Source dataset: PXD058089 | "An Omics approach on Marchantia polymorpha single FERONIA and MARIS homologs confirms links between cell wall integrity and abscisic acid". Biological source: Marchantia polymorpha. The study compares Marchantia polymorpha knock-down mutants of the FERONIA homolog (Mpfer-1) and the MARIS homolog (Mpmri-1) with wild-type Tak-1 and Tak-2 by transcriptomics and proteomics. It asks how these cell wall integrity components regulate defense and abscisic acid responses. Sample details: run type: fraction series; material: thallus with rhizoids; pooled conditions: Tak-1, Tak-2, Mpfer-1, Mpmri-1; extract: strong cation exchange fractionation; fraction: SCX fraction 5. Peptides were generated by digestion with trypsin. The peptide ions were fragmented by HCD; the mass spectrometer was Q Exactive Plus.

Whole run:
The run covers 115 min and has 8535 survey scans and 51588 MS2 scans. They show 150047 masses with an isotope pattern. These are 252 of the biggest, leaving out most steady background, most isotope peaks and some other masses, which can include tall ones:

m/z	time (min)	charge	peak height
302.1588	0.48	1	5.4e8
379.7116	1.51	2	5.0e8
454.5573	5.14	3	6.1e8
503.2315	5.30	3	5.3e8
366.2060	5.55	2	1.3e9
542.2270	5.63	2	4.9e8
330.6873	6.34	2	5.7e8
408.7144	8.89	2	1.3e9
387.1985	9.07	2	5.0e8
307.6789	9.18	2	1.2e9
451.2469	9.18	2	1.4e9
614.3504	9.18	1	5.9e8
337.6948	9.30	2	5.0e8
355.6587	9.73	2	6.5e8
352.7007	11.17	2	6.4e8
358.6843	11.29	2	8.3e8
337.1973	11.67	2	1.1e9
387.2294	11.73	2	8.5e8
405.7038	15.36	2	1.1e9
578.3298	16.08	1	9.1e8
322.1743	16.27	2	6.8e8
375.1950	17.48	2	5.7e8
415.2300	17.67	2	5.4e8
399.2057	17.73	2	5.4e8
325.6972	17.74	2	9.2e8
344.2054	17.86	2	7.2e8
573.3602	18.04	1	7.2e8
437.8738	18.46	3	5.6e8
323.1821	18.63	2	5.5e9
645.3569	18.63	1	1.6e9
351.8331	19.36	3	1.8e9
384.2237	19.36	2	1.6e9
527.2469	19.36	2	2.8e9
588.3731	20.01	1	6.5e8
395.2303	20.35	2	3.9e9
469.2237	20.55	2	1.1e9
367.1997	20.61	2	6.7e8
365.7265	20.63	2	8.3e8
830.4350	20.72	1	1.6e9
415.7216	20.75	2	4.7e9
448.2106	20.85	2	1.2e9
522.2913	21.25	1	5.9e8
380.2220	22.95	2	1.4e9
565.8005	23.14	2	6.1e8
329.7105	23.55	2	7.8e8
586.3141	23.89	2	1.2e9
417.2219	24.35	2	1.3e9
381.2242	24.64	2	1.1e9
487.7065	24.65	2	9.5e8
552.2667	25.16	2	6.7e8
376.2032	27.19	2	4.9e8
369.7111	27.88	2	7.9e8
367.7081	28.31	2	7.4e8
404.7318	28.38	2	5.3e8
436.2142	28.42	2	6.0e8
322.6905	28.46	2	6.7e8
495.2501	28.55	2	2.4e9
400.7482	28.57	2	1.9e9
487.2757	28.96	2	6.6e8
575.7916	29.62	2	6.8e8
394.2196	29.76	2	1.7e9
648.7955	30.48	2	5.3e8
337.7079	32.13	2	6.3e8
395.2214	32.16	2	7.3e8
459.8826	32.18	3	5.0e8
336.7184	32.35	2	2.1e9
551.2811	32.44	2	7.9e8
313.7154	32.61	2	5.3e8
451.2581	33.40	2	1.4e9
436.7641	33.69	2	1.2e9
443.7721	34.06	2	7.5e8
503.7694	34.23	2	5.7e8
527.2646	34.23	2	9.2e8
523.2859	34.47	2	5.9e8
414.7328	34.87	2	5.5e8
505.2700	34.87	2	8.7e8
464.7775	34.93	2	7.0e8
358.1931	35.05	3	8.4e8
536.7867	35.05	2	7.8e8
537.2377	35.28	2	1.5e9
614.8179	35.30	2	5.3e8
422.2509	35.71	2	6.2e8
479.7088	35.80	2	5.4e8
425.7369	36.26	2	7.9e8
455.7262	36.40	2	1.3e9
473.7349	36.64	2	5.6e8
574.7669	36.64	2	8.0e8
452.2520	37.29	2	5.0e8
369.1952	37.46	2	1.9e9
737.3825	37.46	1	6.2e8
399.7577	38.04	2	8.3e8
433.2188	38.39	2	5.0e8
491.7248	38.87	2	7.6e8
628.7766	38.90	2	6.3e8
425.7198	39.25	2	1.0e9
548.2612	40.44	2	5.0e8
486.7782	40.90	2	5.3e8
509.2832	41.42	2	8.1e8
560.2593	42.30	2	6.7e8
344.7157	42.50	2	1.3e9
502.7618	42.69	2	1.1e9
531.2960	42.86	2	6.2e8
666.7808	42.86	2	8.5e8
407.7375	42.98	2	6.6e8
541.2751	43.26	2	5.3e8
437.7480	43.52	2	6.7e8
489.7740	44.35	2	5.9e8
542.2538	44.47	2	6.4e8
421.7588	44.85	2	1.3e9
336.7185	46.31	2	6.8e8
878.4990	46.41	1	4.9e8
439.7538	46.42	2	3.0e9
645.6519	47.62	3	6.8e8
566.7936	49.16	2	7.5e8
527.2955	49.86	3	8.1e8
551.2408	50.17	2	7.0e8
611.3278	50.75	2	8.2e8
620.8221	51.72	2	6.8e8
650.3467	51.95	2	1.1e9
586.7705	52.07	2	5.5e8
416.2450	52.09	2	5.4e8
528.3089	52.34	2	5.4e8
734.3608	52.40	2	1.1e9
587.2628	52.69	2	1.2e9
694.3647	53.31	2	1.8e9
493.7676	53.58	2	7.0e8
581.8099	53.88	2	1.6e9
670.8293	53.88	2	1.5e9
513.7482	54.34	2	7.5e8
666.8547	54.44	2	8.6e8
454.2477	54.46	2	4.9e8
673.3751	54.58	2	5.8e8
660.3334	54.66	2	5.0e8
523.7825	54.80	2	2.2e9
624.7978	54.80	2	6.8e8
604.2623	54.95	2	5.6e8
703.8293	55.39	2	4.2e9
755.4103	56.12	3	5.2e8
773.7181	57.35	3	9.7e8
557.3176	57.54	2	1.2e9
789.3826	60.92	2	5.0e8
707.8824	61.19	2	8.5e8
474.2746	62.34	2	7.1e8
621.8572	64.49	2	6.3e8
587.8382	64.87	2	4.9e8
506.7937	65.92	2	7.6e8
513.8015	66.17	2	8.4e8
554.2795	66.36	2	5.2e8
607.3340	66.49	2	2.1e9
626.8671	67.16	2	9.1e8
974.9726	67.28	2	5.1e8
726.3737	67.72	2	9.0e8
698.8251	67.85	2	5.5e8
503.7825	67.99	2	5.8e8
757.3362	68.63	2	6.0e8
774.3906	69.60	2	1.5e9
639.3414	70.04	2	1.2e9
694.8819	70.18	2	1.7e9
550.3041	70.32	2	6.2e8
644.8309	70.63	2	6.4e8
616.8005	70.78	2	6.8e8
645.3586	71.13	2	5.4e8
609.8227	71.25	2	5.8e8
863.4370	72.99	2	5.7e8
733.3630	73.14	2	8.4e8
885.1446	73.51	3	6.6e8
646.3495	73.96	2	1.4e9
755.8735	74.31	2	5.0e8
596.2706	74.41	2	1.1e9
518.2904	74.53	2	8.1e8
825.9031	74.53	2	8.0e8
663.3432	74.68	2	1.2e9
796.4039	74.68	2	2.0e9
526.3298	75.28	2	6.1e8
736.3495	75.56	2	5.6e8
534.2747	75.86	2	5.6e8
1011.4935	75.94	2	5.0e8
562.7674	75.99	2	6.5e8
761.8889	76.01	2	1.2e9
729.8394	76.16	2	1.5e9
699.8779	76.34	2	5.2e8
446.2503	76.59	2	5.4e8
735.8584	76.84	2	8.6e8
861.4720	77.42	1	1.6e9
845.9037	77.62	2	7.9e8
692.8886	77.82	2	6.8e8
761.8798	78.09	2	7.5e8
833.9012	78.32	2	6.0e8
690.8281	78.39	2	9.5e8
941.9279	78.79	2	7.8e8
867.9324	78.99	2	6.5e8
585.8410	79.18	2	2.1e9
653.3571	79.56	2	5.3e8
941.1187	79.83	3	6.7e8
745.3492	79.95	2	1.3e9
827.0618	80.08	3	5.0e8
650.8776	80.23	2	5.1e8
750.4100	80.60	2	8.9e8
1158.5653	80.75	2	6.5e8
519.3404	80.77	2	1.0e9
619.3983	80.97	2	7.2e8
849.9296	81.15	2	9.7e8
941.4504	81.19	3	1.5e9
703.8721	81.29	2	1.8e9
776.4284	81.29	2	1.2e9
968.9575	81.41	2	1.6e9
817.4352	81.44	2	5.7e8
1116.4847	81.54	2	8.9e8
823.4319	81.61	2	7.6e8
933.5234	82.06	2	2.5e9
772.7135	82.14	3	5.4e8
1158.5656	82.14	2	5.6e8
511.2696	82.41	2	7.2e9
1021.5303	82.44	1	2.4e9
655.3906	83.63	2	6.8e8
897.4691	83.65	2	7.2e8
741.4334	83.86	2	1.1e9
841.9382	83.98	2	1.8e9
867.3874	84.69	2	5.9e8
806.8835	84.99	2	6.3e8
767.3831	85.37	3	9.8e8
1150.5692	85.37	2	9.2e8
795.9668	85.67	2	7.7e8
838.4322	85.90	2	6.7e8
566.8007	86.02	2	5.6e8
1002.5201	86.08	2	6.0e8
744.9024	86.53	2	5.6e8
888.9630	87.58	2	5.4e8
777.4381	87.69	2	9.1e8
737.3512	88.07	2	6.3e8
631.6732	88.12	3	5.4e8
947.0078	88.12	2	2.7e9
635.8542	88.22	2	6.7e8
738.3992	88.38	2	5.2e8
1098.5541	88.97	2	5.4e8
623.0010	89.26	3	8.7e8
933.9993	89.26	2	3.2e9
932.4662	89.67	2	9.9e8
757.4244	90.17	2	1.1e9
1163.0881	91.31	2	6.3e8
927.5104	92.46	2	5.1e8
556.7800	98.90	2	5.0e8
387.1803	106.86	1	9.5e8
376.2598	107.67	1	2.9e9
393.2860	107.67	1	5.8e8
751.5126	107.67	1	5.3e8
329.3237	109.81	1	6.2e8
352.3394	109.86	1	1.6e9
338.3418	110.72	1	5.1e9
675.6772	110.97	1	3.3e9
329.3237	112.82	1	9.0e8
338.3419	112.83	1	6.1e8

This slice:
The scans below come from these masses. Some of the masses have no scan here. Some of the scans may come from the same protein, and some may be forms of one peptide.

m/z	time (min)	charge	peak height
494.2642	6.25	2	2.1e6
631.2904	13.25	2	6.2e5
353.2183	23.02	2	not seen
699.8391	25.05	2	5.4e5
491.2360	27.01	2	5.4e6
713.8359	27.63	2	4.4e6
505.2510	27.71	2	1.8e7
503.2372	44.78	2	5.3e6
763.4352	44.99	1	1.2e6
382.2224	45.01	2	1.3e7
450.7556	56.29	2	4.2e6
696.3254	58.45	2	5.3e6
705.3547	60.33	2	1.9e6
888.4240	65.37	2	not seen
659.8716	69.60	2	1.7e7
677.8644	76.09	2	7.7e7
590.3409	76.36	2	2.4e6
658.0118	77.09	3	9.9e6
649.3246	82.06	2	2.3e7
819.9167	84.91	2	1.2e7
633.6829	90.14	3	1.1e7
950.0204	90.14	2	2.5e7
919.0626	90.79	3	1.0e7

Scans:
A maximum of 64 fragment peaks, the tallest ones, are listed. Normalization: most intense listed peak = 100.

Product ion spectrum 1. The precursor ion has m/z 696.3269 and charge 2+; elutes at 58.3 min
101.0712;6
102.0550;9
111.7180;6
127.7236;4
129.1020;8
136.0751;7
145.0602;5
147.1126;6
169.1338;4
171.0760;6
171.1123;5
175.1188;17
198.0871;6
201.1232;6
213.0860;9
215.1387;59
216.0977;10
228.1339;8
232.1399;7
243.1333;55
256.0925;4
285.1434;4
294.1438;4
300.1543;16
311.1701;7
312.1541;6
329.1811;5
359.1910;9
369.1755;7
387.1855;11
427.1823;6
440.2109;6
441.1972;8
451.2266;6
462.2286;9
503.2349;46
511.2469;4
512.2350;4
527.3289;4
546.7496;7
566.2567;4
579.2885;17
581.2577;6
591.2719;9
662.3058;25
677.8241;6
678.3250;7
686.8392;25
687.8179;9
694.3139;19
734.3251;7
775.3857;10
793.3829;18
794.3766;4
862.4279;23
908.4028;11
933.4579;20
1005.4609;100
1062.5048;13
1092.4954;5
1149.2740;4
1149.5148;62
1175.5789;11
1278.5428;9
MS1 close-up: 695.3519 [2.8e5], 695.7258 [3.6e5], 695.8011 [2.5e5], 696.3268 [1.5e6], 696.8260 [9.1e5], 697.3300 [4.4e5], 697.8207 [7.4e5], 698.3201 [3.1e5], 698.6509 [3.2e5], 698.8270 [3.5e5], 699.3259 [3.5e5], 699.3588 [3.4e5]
What each peak is: 175.1188 [y1], 451.2266 [y3], 579.2885 [y4], 694.3139 [y5], 793.3829 [y6], 908.4028 [y7], 1005.4609 [y8], 503.2349 [y8(2+)], 1092.4954 [y9], 546.7496 [y9(2+)], 1149.5148 [y10], 243.1333 [b2], 300.1543 [b3], 387.1855 [b4], 566.2567 [y10-H2O(2+)], 369.1755 [b4-H2O], 581.2577 [b6-H2O], 215.1387 [a2], 359.1910 [a4], 687.8179 [parent-NH3(2+)], 145.0602 [internal-GS], 213.0860 [internal-PD], 312.1541 [internal-PDV], 427.1823 [internal-PDVD], 101.0712 [immonium Q], 102.0550 [immonium E]
Peptide matches:
* LEGSPDVDQFER: 99%
From: Uncharacterized protein (AXG93_4010s1170, A0A176VHD7)

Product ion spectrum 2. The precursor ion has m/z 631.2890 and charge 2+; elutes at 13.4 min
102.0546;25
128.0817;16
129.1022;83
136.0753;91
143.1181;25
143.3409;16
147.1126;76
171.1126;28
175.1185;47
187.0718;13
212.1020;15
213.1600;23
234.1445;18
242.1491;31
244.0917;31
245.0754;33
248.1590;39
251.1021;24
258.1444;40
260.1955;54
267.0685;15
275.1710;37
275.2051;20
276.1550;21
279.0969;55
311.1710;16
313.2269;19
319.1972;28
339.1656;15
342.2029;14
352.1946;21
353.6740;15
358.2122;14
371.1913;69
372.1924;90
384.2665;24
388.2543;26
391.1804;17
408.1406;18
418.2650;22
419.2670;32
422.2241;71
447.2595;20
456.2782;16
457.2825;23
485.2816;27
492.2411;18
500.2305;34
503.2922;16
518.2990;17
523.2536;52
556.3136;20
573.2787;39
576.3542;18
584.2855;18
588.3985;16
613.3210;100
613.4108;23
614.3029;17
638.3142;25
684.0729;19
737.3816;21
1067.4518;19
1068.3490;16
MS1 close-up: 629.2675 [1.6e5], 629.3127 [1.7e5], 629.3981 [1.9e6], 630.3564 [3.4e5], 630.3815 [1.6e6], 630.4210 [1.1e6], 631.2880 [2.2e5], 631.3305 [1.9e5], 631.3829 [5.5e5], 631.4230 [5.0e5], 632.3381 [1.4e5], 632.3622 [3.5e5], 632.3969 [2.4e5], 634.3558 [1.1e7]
What each peak is: no ion series assigned
Peptide matches: unidentified

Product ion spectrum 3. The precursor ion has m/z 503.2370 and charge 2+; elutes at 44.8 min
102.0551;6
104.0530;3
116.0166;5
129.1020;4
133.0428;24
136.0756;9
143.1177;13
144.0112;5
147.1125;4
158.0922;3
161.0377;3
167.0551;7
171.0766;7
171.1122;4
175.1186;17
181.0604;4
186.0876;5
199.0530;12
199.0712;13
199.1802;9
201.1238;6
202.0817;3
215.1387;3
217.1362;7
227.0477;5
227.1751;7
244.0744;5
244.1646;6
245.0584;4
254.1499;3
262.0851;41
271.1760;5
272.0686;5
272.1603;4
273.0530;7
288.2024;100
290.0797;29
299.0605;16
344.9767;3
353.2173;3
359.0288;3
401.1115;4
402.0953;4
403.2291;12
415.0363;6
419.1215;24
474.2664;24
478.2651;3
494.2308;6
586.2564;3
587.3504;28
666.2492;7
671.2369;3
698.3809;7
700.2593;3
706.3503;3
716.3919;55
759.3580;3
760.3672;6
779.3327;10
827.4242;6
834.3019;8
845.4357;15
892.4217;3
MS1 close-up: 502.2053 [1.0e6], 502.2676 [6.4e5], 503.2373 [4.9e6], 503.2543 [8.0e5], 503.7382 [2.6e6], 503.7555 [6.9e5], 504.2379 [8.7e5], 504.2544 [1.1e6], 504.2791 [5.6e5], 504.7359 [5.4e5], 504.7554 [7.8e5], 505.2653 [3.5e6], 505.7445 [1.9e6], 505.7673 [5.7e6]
What each peak is: 175.1186 [y1], 288.2024 [y2], 403.2291 [y3], 474.2664 [y4], 587.3504 [y5], 716.3919 [y6], 845.4357 [y7], 290.0797 [b2], 419.1215 [b3], 158.0922 [y1-NH3], 271.1760 [y2-NH3], 698.3809 [y6-H2O], 827.4242 [y7-H2O], 272.0686 [b2-H2O], 401.1115 [b3-H2O], 700.2593 [b6-H2O], 133.0428 [a1], 262.0851 [a2], 494.2308 [parent-H2O(2+)], 102.0551 [immonium E]
Peptide matches:
* C(+57.02)EELADLR: 99%
From: Inositol-tetrakisphosphate 1-kinase (MARPO_0181s0012, A0A2R6W1Z8)

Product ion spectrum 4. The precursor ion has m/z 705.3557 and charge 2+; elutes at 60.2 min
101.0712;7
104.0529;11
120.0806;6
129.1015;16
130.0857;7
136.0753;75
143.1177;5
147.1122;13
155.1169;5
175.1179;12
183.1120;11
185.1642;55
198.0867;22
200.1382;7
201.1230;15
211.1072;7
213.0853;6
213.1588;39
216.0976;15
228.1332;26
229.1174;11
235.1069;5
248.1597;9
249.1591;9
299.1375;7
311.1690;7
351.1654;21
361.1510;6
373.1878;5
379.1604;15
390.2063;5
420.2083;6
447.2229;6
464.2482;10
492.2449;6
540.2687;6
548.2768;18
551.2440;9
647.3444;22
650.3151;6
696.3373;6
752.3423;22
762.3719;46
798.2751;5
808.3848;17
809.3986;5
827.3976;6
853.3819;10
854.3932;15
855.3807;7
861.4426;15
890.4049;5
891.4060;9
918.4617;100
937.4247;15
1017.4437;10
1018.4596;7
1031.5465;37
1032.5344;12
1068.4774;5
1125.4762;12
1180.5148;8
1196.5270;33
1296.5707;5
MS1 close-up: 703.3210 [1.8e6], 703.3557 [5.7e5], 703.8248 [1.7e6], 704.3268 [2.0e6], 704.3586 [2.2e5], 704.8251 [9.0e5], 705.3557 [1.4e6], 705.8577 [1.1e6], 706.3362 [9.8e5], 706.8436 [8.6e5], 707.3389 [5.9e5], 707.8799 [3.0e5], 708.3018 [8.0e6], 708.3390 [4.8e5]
What each peak is: 175.1179 [y1], 390.2063 [y4], 548.2768 [y6], 647.3444 [y7], 762.3719 [y8], 861.4426 [y9], 918.4617 [y10], 1031.5465 [y11], 216.0976 [b3], 379.1604 [b4], 492.2449 [b5], 198.0867 [b3-H2O], 361.1510 [b4-H2O], 351.1654 [a4], 464.2482 [a5], 235.1069 [internal-AY], 136.0753 [immonium Y]
Peptide matches:
* GSAYLGVDVGTGSAR: 99%
From: Carbohydrate kinase FGGY C-terminal domain-containing protein (AXG93_4875s1270, A0A176WMM6)

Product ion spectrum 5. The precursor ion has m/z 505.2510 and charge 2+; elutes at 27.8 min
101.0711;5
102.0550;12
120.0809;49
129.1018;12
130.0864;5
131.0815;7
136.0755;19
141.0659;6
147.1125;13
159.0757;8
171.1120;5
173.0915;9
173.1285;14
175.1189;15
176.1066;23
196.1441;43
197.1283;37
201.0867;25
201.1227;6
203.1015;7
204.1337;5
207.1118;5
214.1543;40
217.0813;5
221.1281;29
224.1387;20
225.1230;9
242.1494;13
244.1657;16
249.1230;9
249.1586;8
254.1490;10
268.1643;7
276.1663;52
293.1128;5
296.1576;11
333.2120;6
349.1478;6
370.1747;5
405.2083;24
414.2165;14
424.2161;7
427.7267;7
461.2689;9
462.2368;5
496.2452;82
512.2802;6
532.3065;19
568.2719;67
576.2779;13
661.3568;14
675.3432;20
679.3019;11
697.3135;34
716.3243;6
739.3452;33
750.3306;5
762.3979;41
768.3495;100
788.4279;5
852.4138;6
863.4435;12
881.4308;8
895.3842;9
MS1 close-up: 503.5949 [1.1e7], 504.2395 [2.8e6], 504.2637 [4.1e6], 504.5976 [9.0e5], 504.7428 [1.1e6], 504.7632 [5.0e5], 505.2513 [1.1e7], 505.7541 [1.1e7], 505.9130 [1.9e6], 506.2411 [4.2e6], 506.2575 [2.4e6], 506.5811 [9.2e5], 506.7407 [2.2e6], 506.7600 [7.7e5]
What each peak is: 175.1189 [y1], 276.1663 [y2], 405.2083 [y3], 568.2719 [y4], 697.3135 [y5], 768.3495 [y6], 881.4308 [y7], 242.1494 [b2], 679.3019 [y5-H2O], 224.1387 [b2-H2O], 225.1230 [b2-NH3], 296.1576 [b3-NH3], 424.2161 [b4-H2O], 716.3243 [b6-H2O], 101.0711 [a1], 214.1543 [a2], 496.2452 [parent-H2O(2+)], 173.0915 [internal-AE-CO], 201.0867 [internal-AE], 293.1128 [internal-EY], 102.0550 [immonium E], 136.0755 [immonium Y]
Peptide matches:
* QLAEYETR: 99%
From: Inositol-tetrakisphosphate 1-kinase (MARPO_0181s0012, A0A2R6W1Z8)

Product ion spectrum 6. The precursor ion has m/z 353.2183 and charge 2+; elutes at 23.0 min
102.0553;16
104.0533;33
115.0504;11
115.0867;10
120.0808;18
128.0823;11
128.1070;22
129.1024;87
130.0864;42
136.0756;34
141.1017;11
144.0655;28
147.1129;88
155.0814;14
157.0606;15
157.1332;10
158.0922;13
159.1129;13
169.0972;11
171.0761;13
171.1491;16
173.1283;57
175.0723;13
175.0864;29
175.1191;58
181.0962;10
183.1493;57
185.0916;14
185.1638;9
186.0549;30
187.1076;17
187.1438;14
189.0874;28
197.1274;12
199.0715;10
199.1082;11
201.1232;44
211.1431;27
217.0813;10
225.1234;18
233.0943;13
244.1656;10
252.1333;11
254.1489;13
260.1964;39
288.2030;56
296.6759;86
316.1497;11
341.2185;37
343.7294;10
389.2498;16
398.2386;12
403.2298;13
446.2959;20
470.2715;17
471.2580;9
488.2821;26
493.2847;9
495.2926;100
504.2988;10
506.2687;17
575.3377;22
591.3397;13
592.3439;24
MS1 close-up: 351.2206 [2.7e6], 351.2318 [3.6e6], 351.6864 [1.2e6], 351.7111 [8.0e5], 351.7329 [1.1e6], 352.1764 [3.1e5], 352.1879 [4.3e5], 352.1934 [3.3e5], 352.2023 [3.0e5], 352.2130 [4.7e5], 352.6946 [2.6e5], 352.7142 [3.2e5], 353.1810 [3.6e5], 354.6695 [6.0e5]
What each peak is: 147.1129 [y1], 244.1656 [y2], 341.2185 [y3], 398.2386 [y4], 495.2926 [y5], 592.3439 [y6], 296.6759 [y6(2+)], 211.1431 [b2], 129.1024 [y1-H2O], 130.0864 [y1-NH3], 183.1493 [a2], 252.1333 [internal-PPG]
Peptide matches:
* LPPGPPK: 95%
From: Cytochrome P450 (AXG93_4382s1130, A0A176VNV8)

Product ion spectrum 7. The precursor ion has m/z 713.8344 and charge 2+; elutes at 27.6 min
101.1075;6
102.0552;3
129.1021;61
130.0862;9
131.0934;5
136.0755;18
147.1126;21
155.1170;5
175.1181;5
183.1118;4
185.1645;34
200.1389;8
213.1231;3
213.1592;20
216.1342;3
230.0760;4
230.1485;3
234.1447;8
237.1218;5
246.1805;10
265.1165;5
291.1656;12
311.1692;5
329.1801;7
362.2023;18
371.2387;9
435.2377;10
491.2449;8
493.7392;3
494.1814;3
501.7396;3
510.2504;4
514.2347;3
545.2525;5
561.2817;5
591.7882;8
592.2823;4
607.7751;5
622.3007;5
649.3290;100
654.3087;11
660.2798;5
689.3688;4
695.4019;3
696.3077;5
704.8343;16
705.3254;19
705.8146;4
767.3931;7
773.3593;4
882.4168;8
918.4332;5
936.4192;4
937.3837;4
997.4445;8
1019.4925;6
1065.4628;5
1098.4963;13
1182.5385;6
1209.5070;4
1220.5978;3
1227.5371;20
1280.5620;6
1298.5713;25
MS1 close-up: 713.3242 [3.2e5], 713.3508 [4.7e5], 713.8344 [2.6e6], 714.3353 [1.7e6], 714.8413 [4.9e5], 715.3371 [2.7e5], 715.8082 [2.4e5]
What each peak is: 147.1126 [y1], 234.1447 [y2], 291.1656 [y3], 362.2023 [y4], 491.2449 [y5], 654.3087 [y6], 767.3931 [y7], 882.4168 [y8], 997.4445 [y9], 1098.4963 [y10], 1227.5371 [y11], 1298.5713 [y12], 200.1389 [b2], 329.1801 [b3], 545.2525 [b5], 660.2798 [b6], 773.3593 [b7], 936.4192 [b8], 1065.4628 [b9], 1280.5620 [b12], 129.1021 [y1-H2O], 130.0862 [y1-NH3], 216.1342 [y2-H2O], 183.1118 [b2-NH3], 311.1692 [b3-H2O], 101.1075 [a1], 704.8343 [parent-H2O(2+)], 705.3254 [parent-NH3(2+)], 102.0552 [immonium E], 136.0755 [immonium Y]
Peptide matches:
* KAETDDIYEAGSK: 90%
From: Uncharacterized protein (AXG93_4010s1170, A0A176VHD7)

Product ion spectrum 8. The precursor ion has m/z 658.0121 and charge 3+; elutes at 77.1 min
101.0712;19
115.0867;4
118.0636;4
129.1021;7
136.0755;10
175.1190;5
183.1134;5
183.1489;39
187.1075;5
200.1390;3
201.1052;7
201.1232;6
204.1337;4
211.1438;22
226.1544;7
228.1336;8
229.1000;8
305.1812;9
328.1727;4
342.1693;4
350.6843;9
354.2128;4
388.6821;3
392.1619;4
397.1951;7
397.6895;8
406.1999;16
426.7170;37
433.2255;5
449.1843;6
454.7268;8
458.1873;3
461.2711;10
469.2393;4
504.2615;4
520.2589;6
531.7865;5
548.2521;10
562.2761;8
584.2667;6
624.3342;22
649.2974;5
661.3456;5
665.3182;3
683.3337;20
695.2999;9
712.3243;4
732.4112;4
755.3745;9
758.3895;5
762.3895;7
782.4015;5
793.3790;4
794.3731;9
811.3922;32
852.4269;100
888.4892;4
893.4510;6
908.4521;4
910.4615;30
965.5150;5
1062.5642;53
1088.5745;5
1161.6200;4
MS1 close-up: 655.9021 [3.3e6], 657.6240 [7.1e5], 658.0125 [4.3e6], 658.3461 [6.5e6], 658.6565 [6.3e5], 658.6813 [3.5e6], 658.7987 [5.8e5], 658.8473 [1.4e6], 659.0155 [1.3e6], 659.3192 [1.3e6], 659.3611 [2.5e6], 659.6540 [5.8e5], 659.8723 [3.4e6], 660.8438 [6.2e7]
What each peak is: 204.1337 [y2], 305.1812 [y3], 461.2711 [y5], 624.3342 [y6], 755.3745 [y7], 852.4269 [y8], 426.7170 [y8(2+)], 965.5150 [y9], 1062.5642 [y10], 531.7865 [y10(2+)], 226.1544 [b2], 354.2128 [b3], 469.2393 [b4], 584.2667 [b5], 683.3337 [b6], 342.1693 [b6(2+)], 811.3922 [b7], 406.1999 [b7(2+)], 910.4615 [b8], 504.2615 [b9(2+)], 129.1021 [y1-H2O], 187.1075 [y2-NH3], 665.3182 [b6-H2O], 793.3790 [b7-H2O], 794.3731 [b7-NH3], 397.1951 [b7-H2O(2+)], 397.6895 [b7-NH3(2+)], 183.1134 [internal-VT-H2O], 183.1489 [internal-PL-CO], 200.1390 [internal-VQ-CO], 201.1052 [internal-PM-CO], 201.1232 [internal-VT], 211.1438 [internal-PL], 228.1336 [internal-VQ], 229.1000 [internal-PM], 392.1619 [internal-PMY], 449.1843 [internal-PMYG], 458.1873 [internal-QDDV], 548.2521 [internal-PMYGV], 649.2974 [internal-PMYGVT], 101.0712 [immonium Q], 136.0755 [immonium Y]
Peptide matches:
* PKQDDVQVPLPMYGVTGK: 99%
From: Uncharacterized protein (AXG93_4280s1090, A0A176WLM3)

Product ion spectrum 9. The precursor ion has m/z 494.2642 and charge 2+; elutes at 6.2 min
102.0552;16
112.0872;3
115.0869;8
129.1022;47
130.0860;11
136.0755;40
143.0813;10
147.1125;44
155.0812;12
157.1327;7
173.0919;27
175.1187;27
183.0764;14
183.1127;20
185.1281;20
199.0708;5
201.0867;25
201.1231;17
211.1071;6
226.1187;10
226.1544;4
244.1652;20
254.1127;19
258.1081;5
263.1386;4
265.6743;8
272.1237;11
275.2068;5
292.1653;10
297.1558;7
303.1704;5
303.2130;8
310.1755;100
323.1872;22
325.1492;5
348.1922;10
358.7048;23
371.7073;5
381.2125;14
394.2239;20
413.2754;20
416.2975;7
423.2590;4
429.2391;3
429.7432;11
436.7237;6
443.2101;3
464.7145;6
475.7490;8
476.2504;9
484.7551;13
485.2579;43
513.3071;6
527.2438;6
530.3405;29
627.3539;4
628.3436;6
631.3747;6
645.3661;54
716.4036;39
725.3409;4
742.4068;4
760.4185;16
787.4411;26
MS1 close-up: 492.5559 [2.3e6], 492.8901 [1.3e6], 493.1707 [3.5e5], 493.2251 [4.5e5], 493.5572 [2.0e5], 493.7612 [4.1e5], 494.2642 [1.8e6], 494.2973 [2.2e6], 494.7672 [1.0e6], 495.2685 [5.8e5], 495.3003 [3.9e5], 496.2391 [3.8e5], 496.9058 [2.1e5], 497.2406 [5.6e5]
What each peak is: 175.1187 [y1], 645.3661 [y6], 323.1872 [y6(2+)], 716.4036 [y7], 358.7048 [y7(2+)], 787.4411 [y8], 394.2239 [y8(2+)], 429.7432 [y9(2+)], 201.0867 [b2], 272.1237 [b3], 627.3539 [y6-H2O], 628.3436 [y6-NH3], 183.0764 [b2-H2O], 254.1127 [b3-H2O], 325.1492 [b4-H2O], 102.0552 [a1], 173.0919 [a2], 485.2579 [parent-H2O(2+)], 112.0872 [immonium R-NH3]
Peptide matches:
* EAAANVVTGR: 75%
From: Uncharacterized protein (Mp_5g01870, A0AAF6BDX8), if the peptide is right

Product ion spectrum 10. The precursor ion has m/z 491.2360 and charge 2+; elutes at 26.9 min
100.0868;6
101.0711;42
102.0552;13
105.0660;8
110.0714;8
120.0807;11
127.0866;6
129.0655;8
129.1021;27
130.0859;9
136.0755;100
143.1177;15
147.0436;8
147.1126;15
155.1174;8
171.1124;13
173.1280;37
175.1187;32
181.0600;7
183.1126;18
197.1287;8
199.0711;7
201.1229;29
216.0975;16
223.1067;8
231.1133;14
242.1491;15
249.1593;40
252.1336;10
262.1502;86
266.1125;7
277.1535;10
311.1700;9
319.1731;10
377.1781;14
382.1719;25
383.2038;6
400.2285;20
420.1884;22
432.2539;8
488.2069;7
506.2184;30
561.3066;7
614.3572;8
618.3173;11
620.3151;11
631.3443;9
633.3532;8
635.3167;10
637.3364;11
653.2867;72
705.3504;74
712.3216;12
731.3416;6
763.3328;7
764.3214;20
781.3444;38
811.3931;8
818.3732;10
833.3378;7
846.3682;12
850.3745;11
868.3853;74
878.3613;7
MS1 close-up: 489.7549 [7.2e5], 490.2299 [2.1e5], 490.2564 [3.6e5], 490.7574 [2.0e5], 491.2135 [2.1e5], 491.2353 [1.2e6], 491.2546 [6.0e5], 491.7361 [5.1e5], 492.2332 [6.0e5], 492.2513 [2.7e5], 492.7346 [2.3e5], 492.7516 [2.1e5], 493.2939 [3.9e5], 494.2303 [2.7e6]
What each peak is: 175.1187 [y1], 262.1502 [y2], 377.1781 [y3], 506.2184 [y4], 653.2867 [y5], 781.3444 [y6], 868.3853 [y7], 201.1229 [b2], 488.2069 [y4-H2O], 763.3328 [y6-H2O], 764.3214 [y6-NH3], 382.1719 [y6-H2O(2+)], 850.3745 [y7-H2O], 183.1126 [b2-H2O], 311.1700 [b3-H2O], 173.1280 [a2], 216.0975 [internal-SQ], 101.0711 [immonium Q], 102.0552 [immonium E], 120.0807 [immonium F]
Peptide matches:
* LSQFEDSR: 99%
From: Cytochrome P450 (AXG93_4382s1130, A0A176VNV8)

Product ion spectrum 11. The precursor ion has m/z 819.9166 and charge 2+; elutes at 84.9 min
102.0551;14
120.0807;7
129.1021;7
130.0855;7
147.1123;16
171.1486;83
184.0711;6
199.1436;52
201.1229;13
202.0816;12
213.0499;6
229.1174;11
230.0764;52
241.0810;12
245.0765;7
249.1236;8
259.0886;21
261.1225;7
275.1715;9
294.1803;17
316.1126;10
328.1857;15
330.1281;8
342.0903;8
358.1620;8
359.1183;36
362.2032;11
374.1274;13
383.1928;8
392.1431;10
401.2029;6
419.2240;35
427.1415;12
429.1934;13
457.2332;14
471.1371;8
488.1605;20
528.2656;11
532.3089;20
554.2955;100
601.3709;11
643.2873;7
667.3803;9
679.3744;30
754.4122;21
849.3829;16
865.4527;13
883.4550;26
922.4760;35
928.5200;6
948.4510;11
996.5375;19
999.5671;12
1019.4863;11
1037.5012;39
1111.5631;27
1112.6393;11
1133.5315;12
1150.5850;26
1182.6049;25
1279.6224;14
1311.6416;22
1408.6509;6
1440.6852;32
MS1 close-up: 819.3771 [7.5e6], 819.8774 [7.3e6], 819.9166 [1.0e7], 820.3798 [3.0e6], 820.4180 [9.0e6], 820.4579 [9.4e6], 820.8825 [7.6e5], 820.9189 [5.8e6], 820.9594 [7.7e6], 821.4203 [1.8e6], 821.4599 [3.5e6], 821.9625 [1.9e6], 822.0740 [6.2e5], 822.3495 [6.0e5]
What each peak is: 147.1123 [y1], 294.1803 [y2], 554.2955 [y4], 667.3803 [y5], 754.4122 [y6], 883.4550 [y7], 996.5375 [y8], 1111.5631 [y9], 1311.6416 [y11], 1440.6852 [y12], 199.1436 [b2], 328.1857 [b3], 528.2656 [b5], 643.2873 [b6], 129.1021 [y1-H2O], 130.0855 [y1-NH3], 171.1486 [a2], 201.1229 [internal-SL], 229.1174 [internal-VE], 261.1225 [internal-PY], 316.1126 [internal-EAD], 330.1281 [internal-EEA], 358.1620 [internal-VEE], 429.1934 [internal-VEEA], 102.0551 [immonium E], 120.0807 [immonium F]
Peptide matches:
* VVEEADLESLPYFK: 99%
From: Cytochrome P450 (AXG93_4382s1130, A0A176VNV8)
Another precursor seems to contribute: NDEELDGWFLGSGAK (2+, m/z 819.38): 230.0764 [b2], 275.1715 [y3], 359.1183 [b3], 362.2032 [y4], 419.2240 [y5], 488.1605 [b4], 532.3089 [y6], 679.3744 [y7], 865.4527 [y8], 922.4760 [y9], 1037.5012 [y10], 1150.5850 [y11], 1279.6224 [y12]

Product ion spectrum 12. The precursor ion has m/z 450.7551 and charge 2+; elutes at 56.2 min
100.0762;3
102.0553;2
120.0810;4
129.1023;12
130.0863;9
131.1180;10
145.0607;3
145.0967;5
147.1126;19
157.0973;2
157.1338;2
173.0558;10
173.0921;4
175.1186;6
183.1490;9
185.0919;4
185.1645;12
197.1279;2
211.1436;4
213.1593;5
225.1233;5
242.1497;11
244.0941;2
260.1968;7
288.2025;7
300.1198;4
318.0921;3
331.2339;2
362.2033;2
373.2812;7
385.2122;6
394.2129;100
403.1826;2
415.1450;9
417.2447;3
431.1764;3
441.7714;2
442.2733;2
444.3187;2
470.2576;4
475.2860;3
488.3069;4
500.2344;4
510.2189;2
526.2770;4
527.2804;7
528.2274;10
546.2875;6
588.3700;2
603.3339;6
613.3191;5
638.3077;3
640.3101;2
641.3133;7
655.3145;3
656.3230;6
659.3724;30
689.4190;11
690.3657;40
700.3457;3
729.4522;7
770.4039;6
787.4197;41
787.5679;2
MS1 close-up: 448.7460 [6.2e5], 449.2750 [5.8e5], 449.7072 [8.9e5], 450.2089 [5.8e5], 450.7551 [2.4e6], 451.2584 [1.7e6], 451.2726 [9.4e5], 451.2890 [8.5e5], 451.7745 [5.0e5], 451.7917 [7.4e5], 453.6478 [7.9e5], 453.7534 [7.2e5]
What each peak is: 147.1126 [y1], 260.1968 [y2], 373.2812 [y3], 488.3069 [y4], 603.3339 [y5], 690.3657 [y6], 787.4197 [y7], 394.2129 [y7(2+)], 211.1436 [b2], 528.2274 [b5], 641.3133 [b6], 129.1023 [y1-H2O], 130.0863 [y1-NH3], 385.2122 [y7-H2O(2+)], 510.2189 [b5-H2O], 183.1490 [a2], 500.2344 [a5], 613.3191 [a6], 157.0973 [internal-PS-CO], 185.0919 [internal-PS], 300.1198 [internal-PSD], 318.0921 [internal-SDD], 415.1450 [internal-PSDD], 431.1764 [internal-SDDL]
Peptide matches:
* LPSDDLLK: 99%
From: Uncharacterized protein (AXG93_4010s1170, A0A176VHD7)
Another precursor seems to contribute: VLTLLQSK (2+, m/z 451.29): 213.1593 [b2], 362.2033 [y3], 475.2860 [y4], 588.3700 [y5], 689.4190 [y6]

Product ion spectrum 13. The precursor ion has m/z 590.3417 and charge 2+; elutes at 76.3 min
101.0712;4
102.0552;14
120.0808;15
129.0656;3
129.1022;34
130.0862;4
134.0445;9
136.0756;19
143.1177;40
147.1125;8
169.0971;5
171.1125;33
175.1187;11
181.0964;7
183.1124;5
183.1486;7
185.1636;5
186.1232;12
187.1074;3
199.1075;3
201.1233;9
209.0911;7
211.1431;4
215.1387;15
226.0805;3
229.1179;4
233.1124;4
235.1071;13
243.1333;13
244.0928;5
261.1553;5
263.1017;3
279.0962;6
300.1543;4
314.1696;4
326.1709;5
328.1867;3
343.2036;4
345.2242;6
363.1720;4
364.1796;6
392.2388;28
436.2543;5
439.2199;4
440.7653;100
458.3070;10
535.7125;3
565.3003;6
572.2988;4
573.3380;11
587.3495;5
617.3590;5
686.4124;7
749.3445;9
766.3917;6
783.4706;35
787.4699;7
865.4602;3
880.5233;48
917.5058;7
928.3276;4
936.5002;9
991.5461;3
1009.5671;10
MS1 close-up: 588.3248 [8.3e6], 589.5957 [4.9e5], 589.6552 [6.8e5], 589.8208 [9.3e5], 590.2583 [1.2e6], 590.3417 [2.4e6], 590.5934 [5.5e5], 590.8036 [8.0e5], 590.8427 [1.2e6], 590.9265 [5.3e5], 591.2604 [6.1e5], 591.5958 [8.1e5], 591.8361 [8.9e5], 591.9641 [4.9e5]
What each peak is: 175.1187 [y1], 345.2242 [y3], 458.3070 [y4], 573.3380 [y5], 686.4124 [y6], 783.4706 [y7], 392.2388 [y7(2+)], 880.5233 [y8], 440.7653 [y8(2+)], 1009.5671 [y9], 171.1125 [b2], 300.1543 [b3], 991.5461 [y9-H2O], 143.1177 [a2], 183.1486 [internal-PL-CO], 201.1233 [internal-VE-CO], 211.1431 [internal-PL], 229.1179 [internal-VE], 326.1709 [internal-VEP], 102.0552 [immonium E]
Peptide matches:
* AVEPPLDLAVR: 99%
From: RNA helicase (Mp_3g02150, A0AAF6AWL2)

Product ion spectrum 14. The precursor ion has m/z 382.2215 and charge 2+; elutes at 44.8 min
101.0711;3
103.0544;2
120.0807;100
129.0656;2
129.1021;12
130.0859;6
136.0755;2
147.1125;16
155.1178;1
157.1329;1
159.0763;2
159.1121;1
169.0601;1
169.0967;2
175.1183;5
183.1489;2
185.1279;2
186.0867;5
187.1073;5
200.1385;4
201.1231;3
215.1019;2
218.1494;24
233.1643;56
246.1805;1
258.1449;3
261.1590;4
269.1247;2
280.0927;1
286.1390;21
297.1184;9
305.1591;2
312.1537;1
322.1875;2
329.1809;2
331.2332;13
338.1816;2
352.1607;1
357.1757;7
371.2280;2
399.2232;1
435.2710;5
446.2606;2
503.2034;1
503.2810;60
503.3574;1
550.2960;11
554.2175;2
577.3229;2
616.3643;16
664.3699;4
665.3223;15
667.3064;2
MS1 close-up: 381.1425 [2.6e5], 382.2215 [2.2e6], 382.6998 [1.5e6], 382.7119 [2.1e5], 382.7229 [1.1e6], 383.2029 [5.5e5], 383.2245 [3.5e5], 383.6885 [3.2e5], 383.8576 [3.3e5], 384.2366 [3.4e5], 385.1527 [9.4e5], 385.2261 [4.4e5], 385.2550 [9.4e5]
What each peak is: 147.1125 [y1], 218.1494 [y2], 331.2332 [y3], 446.2606 [y4], 503.2810 [y5], 616.3643 [y6], 261.1590 [b2], 129.1021 [y1-H2O], 130.0859 [y1-NH3], 200.1385 [y2-H2O], 201.1231 [y2-NH3], 233.1643 [a2], 157.1329 [internal-IA-CO], 185.1279 [internal-IA], 286.1390 [internal-IGD], 357.1757 [internal-GDIA], 399.2232 [internal-IGDI], 120.0807 [immonium F]
Peptide matches:
* FIGDIAK: 95%
From: Inositol-tetrakisphosphate 1-kinase (MARPO_0181s0012, A0A2R6W1Z8)

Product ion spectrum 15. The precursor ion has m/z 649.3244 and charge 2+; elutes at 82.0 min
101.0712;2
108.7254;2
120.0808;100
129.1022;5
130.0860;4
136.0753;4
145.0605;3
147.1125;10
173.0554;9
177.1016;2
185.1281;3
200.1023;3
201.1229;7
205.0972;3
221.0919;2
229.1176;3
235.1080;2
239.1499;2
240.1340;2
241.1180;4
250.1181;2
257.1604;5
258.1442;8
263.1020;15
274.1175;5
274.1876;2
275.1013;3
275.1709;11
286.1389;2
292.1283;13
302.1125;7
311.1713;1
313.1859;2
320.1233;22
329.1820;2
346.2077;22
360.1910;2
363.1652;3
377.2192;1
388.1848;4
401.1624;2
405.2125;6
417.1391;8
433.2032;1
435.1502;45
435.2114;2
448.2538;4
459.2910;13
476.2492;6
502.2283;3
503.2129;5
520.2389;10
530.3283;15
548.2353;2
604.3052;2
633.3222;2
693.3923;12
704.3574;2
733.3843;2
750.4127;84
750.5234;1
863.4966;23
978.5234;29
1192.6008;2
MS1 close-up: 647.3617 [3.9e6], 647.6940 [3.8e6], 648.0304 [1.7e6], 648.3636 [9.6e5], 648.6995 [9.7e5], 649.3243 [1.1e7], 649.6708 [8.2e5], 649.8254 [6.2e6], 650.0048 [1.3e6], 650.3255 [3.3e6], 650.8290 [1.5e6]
What each peak is: 147.1125 [y1], 275.1709 [y2], 346.2077 [y3], 459.2910 [y4], 530.3283 [y5], 693.3923 [y6], 750.4127 [y7], 863.4966 [y8], 978.5234 [y9], 173.0554 [b2], 320.1233 [b3], 435.1502 [b4], 548.2353 [b5], 129.1022 [y1-H2O], 130.0860 [y1-NH3], 257.1604 [y2-H2O], 258.1442 [y2-NH3], 329.1820 [y3-NH3], 733.3843 [y7-NH3], 302.1125 [b3-H2O], 417.1391 [b4-H2O], 145.0605 [a2], 292.1283 [a3], 520.2389 [a5], 177.1016 [internal-GF-CO], 185.1281 [internal-AL], 200.1023 [internal-AQ], 201.1229 [internal-DI-CO], 205.0972 [internal-GF], 221.0919 [internal-GY], 229.1176 [internal-DI], 235.1080 [internal-YA], 263.1020 [internal-FD], 286.1389 [internal-DIG], 313.1859 [internal-LAQ], 405.2125 [internal-IGYA], 101.0712 [immonium Q], 120.0808 [immonium F], 136.0753 [immonium Y]
Peptide matches:
* DGFDIGYALAQK: 99%
From: Inositol-tetrakisphosphate 1-kinase (MARPO_0181s0012, A0A2R6W1Z8)

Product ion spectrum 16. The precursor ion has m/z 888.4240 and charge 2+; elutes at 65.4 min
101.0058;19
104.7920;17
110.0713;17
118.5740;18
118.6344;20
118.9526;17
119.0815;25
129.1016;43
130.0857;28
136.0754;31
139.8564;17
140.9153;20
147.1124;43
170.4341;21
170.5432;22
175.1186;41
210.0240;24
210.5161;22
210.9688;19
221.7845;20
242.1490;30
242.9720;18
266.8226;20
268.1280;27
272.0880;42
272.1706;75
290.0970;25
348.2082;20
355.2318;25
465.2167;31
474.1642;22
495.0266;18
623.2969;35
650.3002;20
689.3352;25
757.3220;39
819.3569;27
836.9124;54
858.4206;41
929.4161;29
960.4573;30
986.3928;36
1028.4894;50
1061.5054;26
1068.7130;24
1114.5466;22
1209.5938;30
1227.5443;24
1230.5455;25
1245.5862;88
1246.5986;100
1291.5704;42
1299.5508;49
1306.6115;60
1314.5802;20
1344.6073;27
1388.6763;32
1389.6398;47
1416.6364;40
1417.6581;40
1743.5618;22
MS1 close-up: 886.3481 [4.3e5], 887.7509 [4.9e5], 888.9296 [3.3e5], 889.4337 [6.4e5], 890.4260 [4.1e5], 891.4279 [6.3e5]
What each peak is: no ion series assigned
Peptide matches: unassigned

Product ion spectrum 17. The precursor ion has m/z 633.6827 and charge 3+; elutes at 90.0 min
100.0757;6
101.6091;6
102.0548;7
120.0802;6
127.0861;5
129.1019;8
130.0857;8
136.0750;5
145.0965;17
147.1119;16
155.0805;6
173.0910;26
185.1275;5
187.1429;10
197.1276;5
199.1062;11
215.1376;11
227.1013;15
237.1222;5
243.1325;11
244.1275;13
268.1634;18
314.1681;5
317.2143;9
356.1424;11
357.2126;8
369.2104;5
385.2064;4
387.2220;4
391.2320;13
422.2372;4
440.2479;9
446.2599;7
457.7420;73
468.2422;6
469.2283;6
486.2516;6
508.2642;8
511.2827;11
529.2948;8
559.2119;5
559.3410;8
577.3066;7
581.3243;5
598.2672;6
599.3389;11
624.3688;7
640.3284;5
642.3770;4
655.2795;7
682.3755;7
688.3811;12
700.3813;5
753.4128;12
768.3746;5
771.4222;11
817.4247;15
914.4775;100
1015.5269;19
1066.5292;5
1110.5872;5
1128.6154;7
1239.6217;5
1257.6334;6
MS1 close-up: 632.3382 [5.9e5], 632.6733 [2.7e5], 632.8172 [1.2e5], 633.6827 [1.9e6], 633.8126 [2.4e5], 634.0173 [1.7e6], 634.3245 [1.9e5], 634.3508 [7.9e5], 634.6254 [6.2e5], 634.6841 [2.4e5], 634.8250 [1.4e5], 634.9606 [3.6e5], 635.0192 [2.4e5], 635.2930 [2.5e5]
What each peak is: 147.1119 [y1], 317.2143 [y3], 446.2599 [y4], 559.3410 [y5], 688.3811 [y6], 817.4247 [y7], 914.4775 [y8], 457.7420 [y8(2+)], 1015.5269 [y9], 508.2642 [y9(2+)], 1128.6154 [y10], 173.0910 [b2], 387.2220 [b4], 529.2948 [b6], 642.3770 [b7], 771.4222 [b8], 129.1019 [y1-H2O], 130.0857 [y1-NH3], 1110.5872 [y10-H2O], 155.0805 [b2-H2O], 268.1634 [b3-H2O], 369.2104 [b4-H2O], 440.2479 [b5-H2O], 511.2827 [b6-H2O], 624.3688 [b7-H2O], 753.4128 [b8-H2O], 145.0965 [a2], 185.1275 [internal-AL], 187.1429 [internal-TI-CO], 197.1276 [internal-TI-H2O], 199.1062 [internal-TP], 215.1376 [internal-TI], 227.1013 [internal-PE], 243.1325 [internal-LE], 244.1275 [internal-TAA], 314.1681 [internal-ALE], 356.1424 [internal-PEE], 357.2126 [internal-ITAA], 385.2064 [internal-AALE], 469.2283 [internal-PEEL], 598.2672 [internal-PEELE], 102.0548 [immonium E]
Peptide matches:
* ATITAALELTPEELEGIK: 99%
From: Uncharacterized protein (AXG93_4280s1090, A0A176WLM3)

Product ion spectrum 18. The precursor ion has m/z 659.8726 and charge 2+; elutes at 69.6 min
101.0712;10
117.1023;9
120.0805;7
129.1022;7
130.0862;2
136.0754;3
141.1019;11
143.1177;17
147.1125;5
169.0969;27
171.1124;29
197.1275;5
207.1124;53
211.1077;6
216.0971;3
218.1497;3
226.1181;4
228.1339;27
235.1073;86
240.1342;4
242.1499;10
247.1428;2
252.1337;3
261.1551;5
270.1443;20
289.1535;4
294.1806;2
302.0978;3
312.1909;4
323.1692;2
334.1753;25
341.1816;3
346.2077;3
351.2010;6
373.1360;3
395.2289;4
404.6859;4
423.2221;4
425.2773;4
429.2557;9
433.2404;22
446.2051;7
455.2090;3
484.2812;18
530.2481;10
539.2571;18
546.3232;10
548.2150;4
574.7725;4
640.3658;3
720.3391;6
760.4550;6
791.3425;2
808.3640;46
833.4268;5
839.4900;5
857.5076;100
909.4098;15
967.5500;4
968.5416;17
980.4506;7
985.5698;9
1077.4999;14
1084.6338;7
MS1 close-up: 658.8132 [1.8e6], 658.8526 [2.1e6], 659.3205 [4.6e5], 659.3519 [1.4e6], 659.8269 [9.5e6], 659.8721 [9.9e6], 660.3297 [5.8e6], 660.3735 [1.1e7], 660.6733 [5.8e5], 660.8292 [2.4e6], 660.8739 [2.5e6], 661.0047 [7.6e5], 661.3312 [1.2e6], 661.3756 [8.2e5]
What each peak is: 147.1125 [y1], 218.1497 [y2], 346.2077 [y3], 433.2404 [y4], 546.3232 [y5], 760.4550 [y7], 857.5076 [y8], 429.2557 [y8(2+)], 985.5698 [y9], 1084.6338 [y10], 235.1073 [b2], 334.1753 [b3], 129.1022 [y1-H2O], 130.0862 [y1-NH3], 839.4900 [y8-H2O], 967.5500 [y9-H2O], 968.5416 [y9-NH3], 484.2812 [y9-H2O(2+)], 207.1124 [a2], 216.0971 [internal-SQ], 226.1181 [internal-QP], 228.1339 [internal-VQ], 247.1428 [internal-FV], 294.1806 [internal-PTL-H2O], 312.1909 [internal-PTL], 425.2773 [internal-PTLI], 640.3658 [internal-PTLISQ], 101.0712 [immonium Q], 120.0805 [immonium F]
Peptide matches:
* SFVQPTLISQAK: 99%
From: Inositol-tetrakisphosphate 1-kinase (MARPO_0181s0012, A0A2R6W1Z8)
Another precursor seems to contribute: GLAPATPGDFMNK (2+, m/z 659.83): 171.1124 [b2], 242.1499 [b3], 261.1551 [y2], 808.3640 [y7], 909.4098 [y8], 980.4506 [y9], 1077.4999 [y10]

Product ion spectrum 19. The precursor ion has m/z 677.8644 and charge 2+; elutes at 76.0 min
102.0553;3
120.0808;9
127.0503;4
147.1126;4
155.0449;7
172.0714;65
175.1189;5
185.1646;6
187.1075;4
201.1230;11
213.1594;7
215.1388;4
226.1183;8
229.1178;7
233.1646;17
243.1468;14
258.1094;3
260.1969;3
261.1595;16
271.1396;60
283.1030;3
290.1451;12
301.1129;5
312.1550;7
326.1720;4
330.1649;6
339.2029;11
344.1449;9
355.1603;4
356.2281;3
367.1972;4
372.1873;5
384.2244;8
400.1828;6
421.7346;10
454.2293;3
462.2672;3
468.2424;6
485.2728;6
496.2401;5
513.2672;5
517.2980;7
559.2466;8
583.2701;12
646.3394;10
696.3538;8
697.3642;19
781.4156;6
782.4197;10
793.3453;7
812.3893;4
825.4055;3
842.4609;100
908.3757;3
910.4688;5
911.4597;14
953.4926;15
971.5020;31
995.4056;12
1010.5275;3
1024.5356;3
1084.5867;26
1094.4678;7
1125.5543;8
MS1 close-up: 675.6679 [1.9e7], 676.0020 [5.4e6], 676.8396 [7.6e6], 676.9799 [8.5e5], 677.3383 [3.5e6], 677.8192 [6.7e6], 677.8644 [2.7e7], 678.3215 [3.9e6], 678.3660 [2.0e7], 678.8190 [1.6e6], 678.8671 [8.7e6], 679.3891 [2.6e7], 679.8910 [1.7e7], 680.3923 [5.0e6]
What each peak is: 147.1126 [y1], 260.1969 [y2], 517.2980 [y4], 646.3394 [y5], 842.4609 [y7], 421.7346 [y7(2+)], 971.5020 [y8], 1084.5867 [y9], 172.0714 [b2], 271.1396 [b3], 384.2244 [b4], 513.2672 [b5], 953.4926 [y8-H2O], 155.0449 [b2-NH3], 367.1972 [b4-NH3], 496.2401 [b5-NH3], 243.1468 [a3], 356.2281 [a4], 485.2728 [a5], 185.1646 [internal-VL-CO], 201.1230 [internal-VE-CO], 213.1594 [internal-VL], 229.1178 [internal-VE], 258.1094 [internal-EQ], 326.1720 [internal-EPV], 454.2293 [internal-PVEQ], 583.2701 [internal-PVEQE], 696.3538 [internal-PVEQEL], 102.0553 [immonium E]
Peptide matches:
* GNVLEPVEQELK: 99%
From: Uncharacterized protein (AXG93_4280s1090, A0A176WLM3)

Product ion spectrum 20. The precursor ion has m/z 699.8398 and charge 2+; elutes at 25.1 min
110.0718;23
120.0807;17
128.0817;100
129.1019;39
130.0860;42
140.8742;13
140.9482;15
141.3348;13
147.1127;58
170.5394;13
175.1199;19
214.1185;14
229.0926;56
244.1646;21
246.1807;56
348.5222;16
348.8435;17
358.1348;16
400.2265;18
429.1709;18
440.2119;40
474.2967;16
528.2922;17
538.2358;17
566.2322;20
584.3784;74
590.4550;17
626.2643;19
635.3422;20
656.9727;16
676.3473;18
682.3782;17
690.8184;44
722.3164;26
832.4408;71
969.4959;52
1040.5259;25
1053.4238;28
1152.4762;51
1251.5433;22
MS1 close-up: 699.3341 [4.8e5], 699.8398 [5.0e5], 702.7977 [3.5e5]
What each peak is: 147.1127 [y1], 246.1807 [y2], 474.2967 [y4], 676.3473 [y6], 832.4408 [y8], 969.4959 [y9], 1040.5259 [y10], 229.0926 [b2], 358.1348 [b3], 429.1709 [b4], 566.2322 [b5], 722.3164 [b7], 1053.4238 [b10], 1152.4762 [b11], 1251.5433 [b12], 129.1019 [y1-H2O], 130.0860 [y1-NH3], 538.2358 [a5], 690.8184 [parent-NH3(2+)], 110.0718 [immonium H]
Peptide matches:
* NNEAHGVSDEVVK as its M+1 isotope: 99%
From: Cytochrome P450 (AXG93_4382s1130, A0A176VNV8)

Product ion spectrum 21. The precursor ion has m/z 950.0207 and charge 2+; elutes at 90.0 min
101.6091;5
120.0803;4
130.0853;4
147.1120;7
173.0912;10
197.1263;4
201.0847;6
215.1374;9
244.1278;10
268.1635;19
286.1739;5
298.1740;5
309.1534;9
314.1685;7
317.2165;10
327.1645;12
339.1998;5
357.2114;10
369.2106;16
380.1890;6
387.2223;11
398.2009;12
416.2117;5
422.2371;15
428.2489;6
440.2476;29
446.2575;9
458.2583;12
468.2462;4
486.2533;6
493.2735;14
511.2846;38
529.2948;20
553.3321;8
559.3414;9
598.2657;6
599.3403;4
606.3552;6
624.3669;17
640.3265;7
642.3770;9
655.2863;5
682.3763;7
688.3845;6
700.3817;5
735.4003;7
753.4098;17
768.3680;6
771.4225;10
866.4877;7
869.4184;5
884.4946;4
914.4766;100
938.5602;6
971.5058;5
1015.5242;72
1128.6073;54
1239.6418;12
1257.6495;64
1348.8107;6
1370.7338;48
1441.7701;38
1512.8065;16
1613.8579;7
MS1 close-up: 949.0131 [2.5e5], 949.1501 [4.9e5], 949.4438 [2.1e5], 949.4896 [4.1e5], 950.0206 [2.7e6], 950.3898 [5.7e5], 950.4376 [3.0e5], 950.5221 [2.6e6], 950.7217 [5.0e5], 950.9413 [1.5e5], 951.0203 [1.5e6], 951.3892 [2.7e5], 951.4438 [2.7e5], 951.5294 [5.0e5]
The same neutral mass as scan 17, at another charge and at about the same time. Shared peaks include scan 17's y1, y3, y4, y5, y6, y8, y9 and y10.
What each peak is: 147.1120 [y1], 317.2165 [y3], 446.2575 [y4], 559.3414 [y5], 688.3845 [y6], 914.4766 [y8], 1015.5242 [y9], 1128.6073 [y10], 1257.6495 [y11], 1370.7338 [y12], 1441.7701 [y13], 1512.8065 [y14], 1613.8579 [y15], 173.0912 [b2], 286.1739 [b3], 387.2223 [b4], 458.2583 [b5], 529.2948 [b6], 642.3770 [b7], 771.4225 [b8], 130.0853 [y1-NH3], 428.2489 [y4-H2O], 1239.6418 [y11-H2O], 268.1635 [b3-H2O], 369.2106 [b4-H2O], 440.2476 [b5-H2O], 511.2846 [b6-H2O], 624.3669 [b7-H2O], 753.4098 [b8-H2O], 866.4877 [b9-H2O], 197.1263 [internal-TI-H2O], 215.1374 [internal-TI], 244.1278 [internal-TAA], 314.1685 [internal-ALE], 357.2114 [internal-ITAA], 598.2657 [internal-PEELE], 655.2863 [internal-PEELEG]
Peptide matches:
* ATITAALELTPEELEGIK: 99%
From: Uncharacterized protein (AXG93_4280s1090, A0A176WLM3)

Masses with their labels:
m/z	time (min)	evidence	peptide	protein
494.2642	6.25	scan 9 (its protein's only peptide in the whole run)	EAAANVVTGR (uncertain)	Uncharacterized protein (A0AAF6BDX8), if the peptide is right (rests on one peptide)
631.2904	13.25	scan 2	unknown	-
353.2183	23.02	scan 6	LPPGPPK	Cytochrome P450 (A0A176VNV8)
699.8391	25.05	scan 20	NNEAHGVSDEVVK as its M+1 isotope	Cytochrome P450 (A0A176VNV8)
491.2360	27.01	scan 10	LSQFEDSR	Cytochrome P450 (A0A176VNV8)
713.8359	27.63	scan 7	KAETDDIYEAGSK	Uncharacterized protein (A0A176VHD7)
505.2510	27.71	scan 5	QLAEYETR	Inositol-tetrakisphosphate 1-kinase (A0A2R6W1Z8)
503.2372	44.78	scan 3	C(+57.02)EELADLR	Inositol-tetrakisphosphate 1-kinase (A0A2R6W1Z8)
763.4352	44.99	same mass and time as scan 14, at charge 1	FIGDIAK	Inositol-tetrakisphosphate 1-kinase (A0A2R6W1Z8)
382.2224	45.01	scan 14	FIGDIAK	Inositol-tetrakisphosphate 1-kinase (A0A2R6W1Z8)
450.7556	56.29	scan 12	LPSDDLLK	Uncharacterized protein (A0A176VHD7)
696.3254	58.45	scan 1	LEGSPDVDQFER	Uncharacterized protein (A0A176VHD7)
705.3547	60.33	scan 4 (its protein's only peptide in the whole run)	GSAYLGVDVGTGSAR	Carbohydrate kinase FGGY C-terminal domain-containing protein (A0A176WMM6) (rests on one peptide)
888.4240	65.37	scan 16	unknown	-
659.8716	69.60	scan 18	SFVQPTLISQAK	Inositol-tetrakisphosphate 1-kinase (A0A2R6W1Z8)
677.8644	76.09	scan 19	GNVLEPVEQELK	Uncharacterized protein (A0A176WLM3)
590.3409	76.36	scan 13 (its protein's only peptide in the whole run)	AVEPPLDLAVR	RNA helicase (A0AAF6AWL2) (rests on one peptide)
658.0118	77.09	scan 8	PKQDDVQVPLPMYGVTGK	Uncharacterized protein (A0A176WLM3)
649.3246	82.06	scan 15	DGFDIGYALAQK	Inositol-tetrakisphosphate 1-kinase (A0A2R6W1Z8)
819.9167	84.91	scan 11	VVEEADLESLPYFK	Cytochrome P450 (A0A176VNV8)
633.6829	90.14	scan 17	ATITAALELTPEELEGIK	Uncharacterized protein (A0A176WLM3)
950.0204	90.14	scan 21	ATITAALELTPEELEGIK	Uncharacterized protein (A0A176WLM3)
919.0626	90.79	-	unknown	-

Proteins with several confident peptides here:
- Scans 1, 7 and 12: 3 peptides of Uncharacterized protein (AXG93_4010s1170, A0A176VHD7). These scans cover residues 148-159, 228-240 and 403-410 of its 477 residues.
- Scans 3, 5, 14, 15 and 18: 5 peptides of Inositol-tetrakisphosphate 1-kinase (MARPO_0181s0012, A0A2R6W1Z8). These scans cover residues 5-16, 20-31, 67-74, 123-130 and 249-255 of its 326 residues.
- Scans 6, 10, 11 and 20: 4 peptides of Cytochrome P450 (AXG93_4382s1130, A0A176VNV8). These scans cover residues 40-46, 150-157, 297-309 and 357-370 of its 523 residues.
- Scans 8, 17, 19 and 21: 3 peptides of Uncharacterized protein (AXG93_4280s1090, A0A176WLM3). These scans cover residues 47-64, 76-87 and 167-184 of its 306 residues.